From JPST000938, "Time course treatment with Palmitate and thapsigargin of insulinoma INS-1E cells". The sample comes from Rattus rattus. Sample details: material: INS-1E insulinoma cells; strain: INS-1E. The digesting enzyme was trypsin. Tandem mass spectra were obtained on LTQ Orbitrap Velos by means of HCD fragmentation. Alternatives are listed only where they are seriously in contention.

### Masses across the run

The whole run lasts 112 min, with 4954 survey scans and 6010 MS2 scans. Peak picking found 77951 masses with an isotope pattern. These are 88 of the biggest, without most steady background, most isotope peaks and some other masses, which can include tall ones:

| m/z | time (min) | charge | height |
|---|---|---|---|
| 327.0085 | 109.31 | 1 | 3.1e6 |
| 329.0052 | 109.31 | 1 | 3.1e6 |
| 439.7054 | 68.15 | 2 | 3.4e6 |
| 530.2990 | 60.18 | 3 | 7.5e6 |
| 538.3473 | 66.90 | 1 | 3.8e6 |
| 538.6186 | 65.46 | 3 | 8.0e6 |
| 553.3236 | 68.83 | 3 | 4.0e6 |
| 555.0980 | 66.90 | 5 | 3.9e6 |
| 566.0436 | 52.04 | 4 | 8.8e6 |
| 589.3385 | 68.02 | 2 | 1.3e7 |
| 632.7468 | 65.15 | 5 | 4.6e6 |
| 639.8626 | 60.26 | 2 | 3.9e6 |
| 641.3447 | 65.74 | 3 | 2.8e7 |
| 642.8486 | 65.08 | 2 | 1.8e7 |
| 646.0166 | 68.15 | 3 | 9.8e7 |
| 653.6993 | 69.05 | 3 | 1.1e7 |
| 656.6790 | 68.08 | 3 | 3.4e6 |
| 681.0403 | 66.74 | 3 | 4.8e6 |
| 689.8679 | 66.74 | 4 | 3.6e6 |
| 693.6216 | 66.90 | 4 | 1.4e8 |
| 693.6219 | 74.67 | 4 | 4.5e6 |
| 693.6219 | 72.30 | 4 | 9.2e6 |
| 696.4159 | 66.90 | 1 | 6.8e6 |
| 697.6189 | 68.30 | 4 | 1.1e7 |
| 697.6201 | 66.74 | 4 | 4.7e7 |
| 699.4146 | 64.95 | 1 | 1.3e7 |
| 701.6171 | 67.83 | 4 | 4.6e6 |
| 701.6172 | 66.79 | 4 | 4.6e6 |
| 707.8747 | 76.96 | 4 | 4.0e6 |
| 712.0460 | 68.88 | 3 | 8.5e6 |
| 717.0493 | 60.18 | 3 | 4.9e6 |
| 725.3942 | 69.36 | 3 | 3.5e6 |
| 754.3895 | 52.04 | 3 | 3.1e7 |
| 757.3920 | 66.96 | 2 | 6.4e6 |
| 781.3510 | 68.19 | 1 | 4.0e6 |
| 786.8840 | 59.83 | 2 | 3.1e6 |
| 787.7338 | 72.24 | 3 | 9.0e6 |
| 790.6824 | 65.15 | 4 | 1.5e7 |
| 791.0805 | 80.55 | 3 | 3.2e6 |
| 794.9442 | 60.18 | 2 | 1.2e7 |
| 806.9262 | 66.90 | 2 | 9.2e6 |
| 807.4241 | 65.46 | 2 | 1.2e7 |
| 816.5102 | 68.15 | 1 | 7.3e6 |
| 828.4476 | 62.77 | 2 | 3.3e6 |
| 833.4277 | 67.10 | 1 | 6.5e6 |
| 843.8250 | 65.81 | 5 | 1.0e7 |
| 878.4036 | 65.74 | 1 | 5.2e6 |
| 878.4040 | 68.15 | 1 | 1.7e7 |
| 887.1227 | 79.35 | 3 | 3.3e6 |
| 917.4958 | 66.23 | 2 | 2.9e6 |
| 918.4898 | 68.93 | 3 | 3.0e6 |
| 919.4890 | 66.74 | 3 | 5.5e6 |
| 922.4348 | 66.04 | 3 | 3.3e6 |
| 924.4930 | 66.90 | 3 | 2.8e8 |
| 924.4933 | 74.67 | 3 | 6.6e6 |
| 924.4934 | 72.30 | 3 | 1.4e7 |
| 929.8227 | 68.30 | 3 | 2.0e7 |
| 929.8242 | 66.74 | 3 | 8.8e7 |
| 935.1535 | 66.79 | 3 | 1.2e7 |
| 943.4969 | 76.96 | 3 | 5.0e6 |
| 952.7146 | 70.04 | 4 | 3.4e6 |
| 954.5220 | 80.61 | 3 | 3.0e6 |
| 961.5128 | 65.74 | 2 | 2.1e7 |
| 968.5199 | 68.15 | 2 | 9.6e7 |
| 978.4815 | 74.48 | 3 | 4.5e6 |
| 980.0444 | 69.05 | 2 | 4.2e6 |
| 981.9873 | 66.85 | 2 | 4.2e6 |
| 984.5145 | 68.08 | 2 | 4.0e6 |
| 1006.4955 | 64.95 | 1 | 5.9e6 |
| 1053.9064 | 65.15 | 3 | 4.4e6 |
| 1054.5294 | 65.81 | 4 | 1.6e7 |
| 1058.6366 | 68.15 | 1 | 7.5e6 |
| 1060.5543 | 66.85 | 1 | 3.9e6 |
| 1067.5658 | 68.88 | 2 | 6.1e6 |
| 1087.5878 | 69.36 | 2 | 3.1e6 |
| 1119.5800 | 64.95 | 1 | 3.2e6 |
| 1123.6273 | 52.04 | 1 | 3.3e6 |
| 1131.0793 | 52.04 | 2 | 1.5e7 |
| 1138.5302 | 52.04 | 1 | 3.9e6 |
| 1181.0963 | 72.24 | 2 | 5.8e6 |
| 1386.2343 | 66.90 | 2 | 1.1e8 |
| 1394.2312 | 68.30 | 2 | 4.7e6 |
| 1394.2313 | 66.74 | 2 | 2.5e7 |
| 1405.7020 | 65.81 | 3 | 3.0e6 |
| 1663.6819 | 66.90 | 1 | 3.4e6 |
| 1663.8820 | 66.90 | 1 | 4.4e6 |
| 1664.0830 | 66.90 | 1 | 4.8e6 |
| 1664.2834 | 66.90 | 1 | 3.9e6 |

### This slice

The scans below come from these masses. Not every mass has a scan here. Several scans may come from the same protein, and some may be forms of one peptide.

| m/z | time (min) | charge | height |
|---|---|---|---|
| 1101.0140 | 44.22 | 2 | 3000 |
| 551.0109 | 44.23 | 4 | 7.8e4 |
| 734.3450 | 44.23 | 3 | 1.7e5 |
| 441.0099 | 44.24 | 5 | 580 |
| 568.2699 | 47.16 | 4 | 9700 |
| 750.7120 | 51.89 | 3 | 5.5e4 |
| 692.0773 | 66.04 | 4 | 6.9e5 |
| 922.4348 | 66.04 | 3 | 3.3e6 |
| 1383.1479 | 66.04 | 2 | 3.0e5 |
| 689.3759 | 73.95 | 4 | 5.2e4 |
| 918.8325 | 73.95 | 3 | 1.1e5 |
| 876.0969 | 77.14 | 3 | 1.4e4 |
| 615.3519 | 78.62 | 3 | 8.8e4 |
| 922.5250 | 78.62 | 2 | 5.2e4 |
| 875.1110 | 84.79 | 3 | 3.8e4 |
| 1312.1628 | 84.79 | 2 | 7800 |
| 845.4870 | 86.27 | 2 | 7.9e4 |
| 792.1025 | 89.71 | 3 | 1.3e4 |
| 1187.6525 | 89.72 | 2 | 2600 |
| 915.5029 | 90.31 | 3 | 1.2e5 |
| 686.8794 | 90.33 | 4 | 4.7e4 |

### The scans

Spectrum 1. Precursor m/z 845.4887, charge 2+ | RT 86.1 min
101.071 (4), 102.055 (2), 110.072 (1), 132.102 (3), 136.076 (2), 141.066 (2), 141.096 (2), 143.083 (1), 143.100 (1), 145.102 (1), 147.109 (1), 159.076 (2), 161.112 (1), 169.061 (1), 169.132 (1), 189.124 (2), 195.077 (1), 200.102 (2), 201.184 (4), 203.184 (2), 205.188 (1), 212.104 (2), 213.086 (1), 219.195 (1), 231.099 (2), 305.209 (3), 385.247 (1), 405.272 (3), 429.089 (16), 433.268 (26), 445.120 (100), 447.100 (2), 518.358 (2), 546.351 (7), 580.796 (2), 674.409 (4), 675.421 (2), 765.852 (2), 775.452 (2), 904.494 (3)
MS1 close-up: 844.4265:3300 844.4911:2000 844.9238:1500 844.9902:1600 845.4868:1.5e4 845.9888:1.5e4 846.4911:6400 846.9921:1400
Assigned peaks:
132.10,y1 +L
189.12,y2 +G
433.27,b1 +[iTRAQ8plex]-Q
546.35,b2 +I
674.41,b3 +Q
775.45,b4 +T
904.49,b5 +E
385.25,y4-H2O
405.27,a1
518.36,a2
101.07,immonium Q
102.06,immonium E
305.21,intact tag
675.42,b3 13C
Proposed sequence: [iTRAQ8plex]-QIQTEAAQLLTGL
Certainty: 99%
Could also be: none close
Source protein: Regulator of microtubule dynamics protein 1 (Rmdn1, Q4G069, Rattus norvegicus)

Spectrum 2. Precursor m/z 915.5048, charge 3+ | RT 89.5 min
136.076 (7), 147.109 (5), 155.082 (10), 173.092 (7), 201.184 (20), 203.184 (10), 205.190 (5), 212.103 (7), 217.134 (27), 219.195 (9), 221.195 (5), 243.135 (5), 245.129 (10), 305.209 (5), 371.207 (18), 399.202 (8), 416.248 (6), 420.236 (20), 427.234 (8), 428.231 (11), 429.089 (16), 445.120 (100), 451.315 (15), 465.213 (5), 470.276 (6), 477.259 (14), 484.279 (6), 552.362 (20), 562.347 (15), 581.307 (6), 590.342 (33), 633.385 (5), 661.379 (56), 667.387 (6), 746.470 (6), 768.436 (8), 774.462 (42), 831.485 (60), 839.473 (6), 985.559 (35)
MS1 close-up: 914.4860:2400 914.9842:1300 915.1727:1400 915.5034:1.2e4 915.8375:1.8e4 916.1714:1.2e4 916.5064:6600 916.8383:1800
Assigned peaks:
451.32,y1 +K[iTRAQ8plex]
552.36,y2 +T
667.39,y3 +D
768.44,y4 +T
839.47,y5 +A
420.24,b1 +[iTRAQ8plex]-D
477.26,b2 +G
590.34,b3 +L
661.38,b4 +A
774.46,b5 +L
831.49,b6 +G
985.56,b8 +PG
562.35,a3
633.39,a4
746.47,a5
155.08,GP internal
173.09,TA internal
212.10,GPG internal
217.13,PF-CO internal
243.14,LE internal
245.13,PF internal
399.20,PGPF internal
136.08,immonium Y
305.21,intact tag
Proposed sequence: [iTRAQ8plex]-DGLALGPGPFVTALEYATDTK[iTRAQ8plex]
Certainty: 99%
Could also be: none close
Source protein: Haloacid dehalogenase-like hydrolase domain-containing protein 2 (Hdhd2, Q6AYR6, Rattus norvegicus)

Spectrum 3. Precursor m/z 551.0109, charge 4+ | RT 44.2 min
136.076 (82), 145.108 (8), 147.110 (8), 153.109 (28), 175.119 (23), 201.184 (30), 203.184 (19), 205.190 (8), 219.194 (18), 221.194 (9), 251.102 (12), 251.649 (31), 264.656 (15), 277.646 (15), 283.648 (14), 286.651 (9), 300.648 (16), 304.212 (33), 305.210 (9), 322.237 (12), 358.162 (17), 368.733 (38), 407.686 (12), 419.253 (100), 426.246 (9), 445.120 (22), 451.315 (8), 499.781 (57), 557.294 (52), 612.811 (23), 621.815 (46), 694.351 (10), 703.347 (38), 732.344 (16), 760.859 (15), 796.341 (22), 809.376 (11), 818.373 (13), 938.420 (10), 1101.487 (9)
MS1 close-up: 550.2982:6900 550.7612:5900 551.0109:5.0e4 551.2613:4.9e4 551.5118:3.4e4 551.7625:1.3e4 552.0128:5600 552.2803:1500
Assigned peaks:
175.12,y1 +R
304.21,y2++ +K[iTRAQ8plex]
368.73,y3++ +E
426.25,y4++ +D
499.78,y5++ +F
557.29,y6++ +D
621.82,y7++ +E
703.35,y8++ +Y
760.86,y9++ +D
818.37,y10++ +D
419.25,b1 +[iTRAQ8plex]-N
796.34,b4 +M[Oxidation]DD
612.81,y7-H2O++
732.34,b4-CH4SO
136.08,immonium Y
305.21,intact tag
Proposed sequence: [iTRAQ8plex]-NM[Oxidation]DDYEDFDEK[iTRAQ8plex]R
Certainty: 99%
Could also be: none close
Source protein: LMBR1 domain containing 2 (Lmbrd2, D3ZUP8, Rattus norvegicus)

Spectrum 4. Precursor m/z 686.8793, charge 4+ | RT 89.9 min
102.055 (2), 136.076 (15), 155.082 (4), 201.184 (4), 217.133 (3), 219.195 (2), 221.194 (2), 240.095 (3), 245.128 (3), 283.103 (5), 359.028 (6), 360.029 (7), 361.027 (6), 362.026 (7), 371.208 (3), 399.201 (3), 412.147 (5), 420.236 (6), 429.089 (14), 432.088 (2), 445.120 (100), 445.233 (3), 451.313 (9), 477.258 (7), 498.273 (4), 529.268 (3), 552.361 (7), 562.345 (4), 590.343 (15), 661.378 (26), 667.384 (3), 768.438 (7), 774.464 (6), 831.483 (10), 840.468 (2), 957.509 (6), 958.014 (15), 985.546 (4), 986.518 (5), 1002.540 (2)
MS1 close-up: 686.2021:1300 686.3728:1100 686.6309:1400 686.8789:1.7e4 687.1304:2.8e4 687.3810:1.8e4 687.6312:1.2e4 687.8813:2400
Same neutral mass as scan 2, at another charge and at about the same time. Recurring here: that scan's b4, b5, b6, b8, y1, y2, y3 and y4.
Assigned peaks:
451.31,y1 +K[iTRAQ8plex]
552.36,y2 +T
667.38,y3 +D
768.44,y4 +T
1002.54,y6 +YA
957.51,y15++
420.24,b1 +[iTRAQ8plex]-D
477.26,b2 +G
590.34,b3 +L
661.38,b4 +A
774.46,b5 +L
831.48,b6 +G
985.55,b8 +PG
562.35,a3
399.20,PGPF internal
498.27,PGPFV internal
102.06,immonium E
136.08,immonium Y
Proposed sequence: [iTRAQ8plex]-DGLALGPGPFVTALEYATDTK[iTRAQ8plex]
Certainty: 99%
Could also be: none close
Source protein: Haloacid dehalogenase-like hydrolase domain-containing protein 2 (Hdhd2, Q6AYR6, Rattus norvegicus)

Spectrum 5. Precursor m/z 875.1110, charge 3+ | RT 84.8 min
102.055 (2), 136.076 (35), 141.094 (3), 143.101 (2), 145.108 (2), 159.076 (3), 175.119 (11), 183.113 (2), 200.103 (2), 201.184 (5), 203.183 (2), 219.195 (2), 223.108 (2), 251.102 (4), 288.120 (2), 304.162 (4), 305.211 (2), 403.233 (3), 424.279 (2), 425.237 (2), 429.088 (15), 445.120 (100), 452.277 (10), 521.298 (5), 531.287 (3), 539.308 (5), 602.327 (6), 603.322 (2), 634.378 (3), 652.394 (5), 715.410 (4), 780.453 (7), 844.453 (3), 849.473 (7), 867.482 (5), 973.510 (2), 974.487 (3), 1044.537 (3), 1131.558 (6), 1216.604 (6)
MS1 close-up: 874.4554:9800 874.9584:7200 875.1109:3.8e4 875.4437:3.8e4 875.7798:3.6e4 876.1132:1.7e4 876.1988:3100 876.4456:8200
Assigned peaks:
175.12,y1 +R
304.16,y2 +E
403.23,y3 +V
531.29,y4 +Q
602.33,y5 +A
715.41,y6 +L
844.45,y7 +E
973.51,y8 +E
1044.54,y9 +A
1131.56,y10 +S
452.28,b1 +[iTRAQ8plex]-F
539.31,b2 +S
652.39,b3 +L
780.45,b4 +Q
867.48,b5 +S
1216.60,b8 +YAD
521.30,b2-H2O
634.38,b3-H2O
849.47,b5-H2O
424.28,a1
159.08,SA internal
200.10,AQ internal
223.11,SY-CO internal
251.10,SY internal
288.12,SAE internal
102.06,immonium E
136.08,immonium Y
305.21,intact tag
603.32,y5 13C
Proposed sequence: [iTRAQ8plex]-FSLQSYADYISAEELAQVER
Certainty: 99%
Could also be: none close
Source protein: E3 ubiquitin-protein ligase RNF123 (Rnf123, D3ZXK7, Rattus norvegicus)

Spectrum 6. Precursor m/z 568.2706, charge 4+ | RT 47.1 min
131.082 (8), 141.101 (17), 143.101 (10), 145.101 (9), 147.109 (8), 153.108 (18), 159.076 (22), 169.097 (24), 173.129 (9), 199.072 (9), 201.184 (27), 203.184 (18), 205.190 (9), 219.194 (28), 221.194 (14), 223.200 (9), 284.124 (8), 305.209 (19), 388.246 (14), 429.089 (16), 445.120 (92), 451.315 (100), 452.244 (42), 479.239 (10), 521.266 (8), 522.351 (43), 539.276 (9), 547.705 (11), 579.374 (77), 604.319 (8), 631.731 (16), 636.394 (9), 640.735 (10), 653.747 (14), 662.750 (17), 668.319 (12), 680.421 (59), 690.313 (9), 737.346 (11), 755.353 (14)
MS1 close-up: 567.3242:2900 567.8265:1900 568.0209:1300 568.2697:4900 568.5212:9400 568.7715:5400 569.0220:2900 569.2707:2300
Assigned peaks: nothing assigned
Proposed sequence: no peptide assigned

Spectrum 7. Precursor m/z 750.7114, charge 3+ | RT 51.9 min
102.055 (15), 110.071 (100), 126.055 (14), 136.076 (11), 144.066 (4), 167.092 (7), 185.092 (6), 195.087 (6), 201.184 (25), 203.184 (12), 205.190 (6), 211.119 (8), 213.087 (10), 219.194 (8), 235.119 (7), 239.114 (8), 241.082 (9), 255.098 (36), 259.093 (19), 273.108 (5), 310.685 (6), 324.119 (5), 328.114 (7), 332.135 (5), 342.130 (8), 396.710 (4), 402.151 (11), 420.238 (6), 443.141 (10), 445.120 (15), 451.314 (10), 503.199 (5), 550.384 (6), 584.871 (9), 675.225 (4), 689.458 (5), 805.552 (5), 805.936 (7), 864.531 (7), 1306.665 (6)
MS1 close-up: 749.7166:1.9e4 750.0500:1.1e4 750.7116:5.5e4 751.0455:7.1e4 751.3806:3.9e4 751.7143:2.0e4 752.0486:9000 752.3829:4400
Assigned peaks:
451.31,y1 +K[iTRAQ8plex]
550.38,y2 +V
805.55,y4 +VR
584.87,y7++ +SYI
805.94,y11++
144.07,b1 +[Acetyl]-T
273.11,b2 +E
402.15,b3 +E
503.20,b4 +T
689.46,y3-NH3
255.10,b2-H2O
185.09,PD-CO internal
211.12,TH-CO internal
213.09,PD internal
235.12,HP internal
239.11,TH internal
241.08,EE-H2O internal
259.09,EE internal
328.11,PDD internal
443.14,PDDD internal
102.06,immonium E
110.07,immonium H
136.08,immonium Y
Proposed sequence: [Acetyl]-TEETHPDDDSYIVRVK[iTRAQ8plex]
Certainty: 99%
Could also be: none close
Source protein: Sprouty-related, EVH1 domain-containing protein 2 (Spred2, Q3C2P8, Rattus norvegicus)

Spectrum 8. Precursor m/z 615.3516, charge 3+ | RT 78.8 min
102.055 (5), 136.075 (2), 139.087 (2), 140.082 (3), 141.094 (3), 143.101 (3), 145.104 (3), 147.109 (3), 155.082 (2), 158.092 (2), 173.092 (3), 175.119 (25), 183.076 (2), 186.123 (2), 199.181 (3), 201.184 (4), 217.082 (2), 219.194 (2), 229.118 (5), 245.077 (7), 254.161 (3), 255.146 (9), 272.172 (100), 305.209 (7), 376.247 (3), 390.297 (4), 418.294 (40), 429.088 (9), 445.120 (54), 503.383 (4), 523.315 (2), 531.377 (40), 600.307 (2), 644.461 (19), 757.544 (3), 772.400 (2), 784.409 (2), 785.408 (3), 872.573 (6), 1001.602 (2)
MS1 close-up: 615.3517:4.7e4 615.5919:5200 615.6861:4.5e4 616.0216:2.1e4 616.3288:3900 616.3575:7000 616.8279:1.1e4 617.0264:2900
Assigned peaks:
175.12,y1 +R
272.17,y2 +P
600.31,y5 +NVD
772.40,y7 +TA
418.29,b1 +[iTRAQ8plex]-I
531.38,b2 +L
644.46,b3 +I
757.54,b4 +I
872.57,b5 +D
1001.60,b6 +E
158.09,y1-NH3
254.16,y2-H2O
255.15,y2-NH3
390.30,a1
503.38,a2
155.08,AT-H2O internal
173.09,AT internal
217.08,DE-CO internal
229.12,ID internal
245.08,DE internal
102.06,immonium E
305.21,intact tag
Proposed sequence: [iTRAQ8plex]-ILIIDEATANVDPR
Certainty: 99%
Could also be: none close
Source protein: ATP-binding cassette subfamily C member 4 (Abcc4, F1M3J4, Rattus norvegicus)

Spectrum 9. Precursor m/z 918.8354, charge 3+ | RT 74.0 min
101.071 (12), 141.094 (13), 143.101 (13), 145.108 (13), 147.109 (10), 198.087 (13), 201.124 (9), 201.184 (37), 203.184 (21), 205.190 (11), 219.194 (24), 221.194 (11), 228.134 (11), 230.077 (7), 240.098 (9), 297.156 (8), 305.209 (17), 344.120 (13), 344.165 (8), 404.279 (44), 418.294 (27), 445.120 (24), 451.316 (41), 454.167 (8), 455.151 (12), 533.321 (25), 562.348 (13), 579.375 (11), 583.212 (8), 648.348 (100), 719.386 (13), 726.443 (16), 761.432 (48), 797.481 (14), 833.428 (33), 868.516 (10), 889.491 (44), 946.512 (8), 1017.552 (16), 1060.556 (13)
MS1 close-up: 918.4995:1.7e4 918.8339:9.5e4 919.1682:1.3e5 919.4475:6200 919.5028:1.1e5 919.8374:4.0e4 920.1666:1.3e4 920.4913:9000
Assigned peaks:
451.32,y1 +K[iTRAQ8plex]
579.38,y2 +Q
726.44,y3 +F
797.48,y4 +A
868.52,y5 +A
404.28,b1 +[iTRAQ8plex]-V
533.32,b2 +E
648.35,b3 +D
761.43,b4 +I
889.49,b5 +Q
1017.55,b6 +Q
562.35,y2-NH3
201.12,SL internal
228.13,VQ internal
230.08,ND internal
344.12,NND internal
101.07,immonium Q
305.21,intact tag
Proposed sequence: [iTRAQ8plex]-VEDIQQNNDVVQSLAAFQK[iTRAQ8plex]
Certainty: 99%
Could also be: none close
Source protein: Bifunctional apoptosis regulator (Bfar, Q5PQN2, Rattus norvegicus)

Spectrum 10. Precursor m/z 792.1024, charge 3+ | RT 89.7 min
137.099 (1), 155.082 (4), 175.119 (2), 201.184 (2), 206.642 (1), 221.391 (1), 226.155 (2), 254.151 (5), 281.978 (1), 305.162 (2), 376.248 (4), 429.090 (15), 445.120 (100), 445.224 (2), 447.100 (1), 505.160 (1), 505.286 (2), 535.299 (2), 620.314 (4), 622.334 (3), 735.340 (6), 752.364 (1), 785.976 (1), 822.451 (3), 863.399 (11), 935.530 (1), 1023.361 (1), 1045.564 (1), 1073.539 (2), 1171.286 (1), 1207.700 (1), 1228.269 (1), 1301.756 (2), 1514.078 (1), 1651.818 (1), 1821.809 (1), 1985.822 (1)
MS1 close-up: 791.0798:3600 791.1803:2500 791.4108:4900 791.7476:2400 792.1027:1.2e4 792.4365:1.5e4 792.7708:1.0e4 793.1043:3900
Assigned peaks:
175.12,y1 +R
535.30,y5
622.33,y6 +S
822.45,y8 +SL
935.53,y9 +L
1301.76,y13
376.25,b1 +[iTRAQ8plex]-A
505.29,b2 +E
620.31,b3 +D
735.34,b4 +D
863.40,b5 +Q
1073.54,b7 +PL
305.16,y2-NH3
254.15,PGV internal
Proposed sequence: [iTRAQ8plex]-AEDDQPLPGVLLSLSGGVFR
Certainty: 99%
Could also be: none close
Source protein: Nodal modulator 1 (Nomo1, D3ZSA9, Rattus norvegicus)

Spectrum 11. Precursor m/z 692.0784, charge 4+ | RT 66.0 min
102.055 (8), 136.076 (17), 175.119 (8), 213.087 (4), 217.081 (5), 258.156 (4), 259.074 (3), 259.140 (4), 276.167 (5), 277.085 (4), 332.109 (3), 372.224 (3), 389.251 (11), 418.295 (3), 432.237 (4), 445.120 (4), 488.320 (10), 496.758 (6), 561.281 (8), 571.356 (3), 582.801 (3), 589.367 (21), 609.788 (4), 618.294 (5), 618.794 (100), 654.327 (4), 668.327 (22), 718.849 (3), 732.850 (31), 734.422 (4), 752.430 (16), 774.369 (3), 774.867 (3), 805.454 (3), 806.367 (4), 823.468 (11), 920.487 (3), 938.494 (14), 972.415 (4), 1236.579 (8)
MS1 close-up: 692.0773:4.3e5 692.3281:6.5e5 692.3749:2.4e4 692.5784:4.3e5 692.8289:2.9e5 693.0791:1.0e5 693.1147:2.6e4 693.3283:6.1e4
Assigned peaks:
175.12,y1 +R
276.17,y2 +T
389.25,y3 +L
488.32,y4 +V
589.37,y5 +T
752.43,y6 +Y
823.47,y7 +A
938.49,y8 +D
418.30,b1 +[iTRAQ8plex]-I
734.42,b3 +RC[Carbamidomethyl]
432.24,b4++ +E
496.76,b5++ +E
561.28,b6++ +E
1236.58,b7 +D
618.79,b7++
668.33,b8++ +V
732.85,b9++ +E
806.37,b10++ +M[Oxidation]
258.16,y2-H2O
259.14,y2-NH3
372.22,y3-NH3
571.36,y5-H2O
805.45,y7-H2O
920.49,y8-H2O
609.79,b7-H2O++
217.08,SE internal
259.07,EM[Oxidation]-H2O internal
277.09,EM[Oxidation] internal
332.11,SED internal
102.06,immonium E
136.08,immonium Y
Proposed sequence: [iTRAQ8plex]-IRC[Carbamidomethyl]EEEDVEM[Oxidation]SEDAYTVLTR
Certainty: 99%
Could also be: none close
Source protein: RuvB-like helicase (Ruvbl2, A0A8I6AAZ0, Rattus norvegicus)

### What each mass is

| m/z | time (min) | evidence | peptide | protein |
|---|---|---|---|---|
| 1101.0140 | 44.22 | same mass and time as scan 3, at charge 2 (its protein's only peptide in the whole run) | [iTRAQ8plex]-NM[Oxidation]DDYEDFDEK[iTRAQ8plex]R | Lmbrd2 (rests on one peptide) |
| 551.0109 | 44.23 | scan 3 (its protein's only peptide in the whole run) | [iTRAQ8plex]-NM[Oxidation]DDYEDFDEK[iTRAQ8plex]R | Lmbrd2 (rests on one peptide) |
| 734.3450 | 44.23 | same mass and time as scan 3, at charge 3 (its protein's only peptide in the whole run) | [iTRAQ8plex]-NM[Oxidation]DDYEDFDEK[iTRAQ8plex]R | Lmbrd2 (rests on one peptide) |
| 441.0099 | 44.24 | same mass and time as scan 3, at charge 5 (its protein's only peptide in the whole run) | [iTRAQ8plex]-NM[Oxidation]DDYEDFDEK[iTRAQ8plex]R | Lmbrd2 (rests on one peptide) |
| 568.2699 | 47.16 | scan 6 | unknown | - |
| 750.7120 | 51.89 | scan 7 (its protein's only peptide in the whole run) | [Acetyl]-TEETHPDDDSYIVRVK[iTRAQ8plex] | Spred2 (rests on one peptide) |
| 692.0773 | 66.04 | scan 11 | [iTRAQ8plex]-IRC[Carbamidomethyl]EEEDVEM[Oxidation]SEDAYTVLTR | Ruvbl2 |
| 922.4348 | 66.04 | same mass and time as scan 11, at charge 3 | [iTRAQ8plex]-IRC[Carbamidomethyl]EEEDVEM[Oxidation]SEDAYTVLTR | Ruvbl2 |
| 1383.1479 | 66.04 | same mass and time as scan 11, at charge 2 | [iTRAQ8plex]-IRC[Carbamidomethyl]EEEDVEM[Oxidation]SEDAYTVLTR | Ruvbl2 |
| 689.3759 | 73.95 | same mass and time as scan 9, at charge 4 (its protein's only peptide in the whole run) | [iTRAQ8plex]-VEDIQQNNDVVQSLAAFQK[iTRAQ8plex] | Bfar (rests on one peptide) |
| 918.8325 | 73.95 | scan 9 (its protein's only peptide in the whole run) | [iTRAQ8plex]-VEDIQQNNDVVQSLAAFQK[iTRAQ8plex] | Bfar (rests on one peptide) |
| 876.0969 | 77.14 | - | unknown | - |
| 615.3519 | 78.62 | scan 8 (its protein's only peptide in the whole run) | [iTRAQ8plex]-ILIIDEATANVDPR | Abcc4 (rests on one peptide) |
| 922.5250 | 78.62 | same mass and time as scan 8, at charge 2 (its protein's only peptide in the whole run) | [iTRAQ8plex]-ILIIDEATANVDPR | Abcc4 (rests on one peptide) |
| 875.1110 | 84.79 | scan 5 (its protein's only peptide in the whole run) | [iTRAQ8plex]-FSLQSYADYISAEELAQVER | Rnf123 (rests on one peptide) |
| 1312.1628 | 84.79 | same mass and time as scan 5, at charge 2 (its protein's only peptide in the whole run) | [iTRAQ8plex]-FSLQSYADYISAEELAQVER | Rnf123 (rests on one peptide) |
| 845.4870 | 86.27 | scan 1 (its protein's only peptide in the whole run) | [iTRAQ8plex]-QIQTEAAQLLTGL | Rmdn1 (rests on one peptide) |
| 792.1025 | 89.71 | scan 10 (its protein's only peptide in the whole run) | [iTRAQ8plex]-AEDDQPLPGVLLSLSGGVFR | Nomo1 (rests on one peptide) |
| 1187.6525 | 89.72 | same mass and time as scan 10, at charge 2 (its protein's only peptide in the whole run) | [iTRAQ8plex]-AEDDQPLPGVLLSLSGGVFR | Nomo1 (rests on one peptide) |
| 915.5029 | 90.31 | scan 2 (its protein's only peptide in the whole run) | [iTRAQ8plex]-DGLALGPGPFVTALEYATDTK[iTRAQ8plex] | Hdhd2 (rests on one peptide) |
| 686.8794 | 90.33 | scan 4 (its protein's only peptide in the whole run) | [iTRAQ8plex]-DGLALGPGPFVTALEYATDTK[iTRAQ8plex] | Hdhd2 (rests on one peptide) |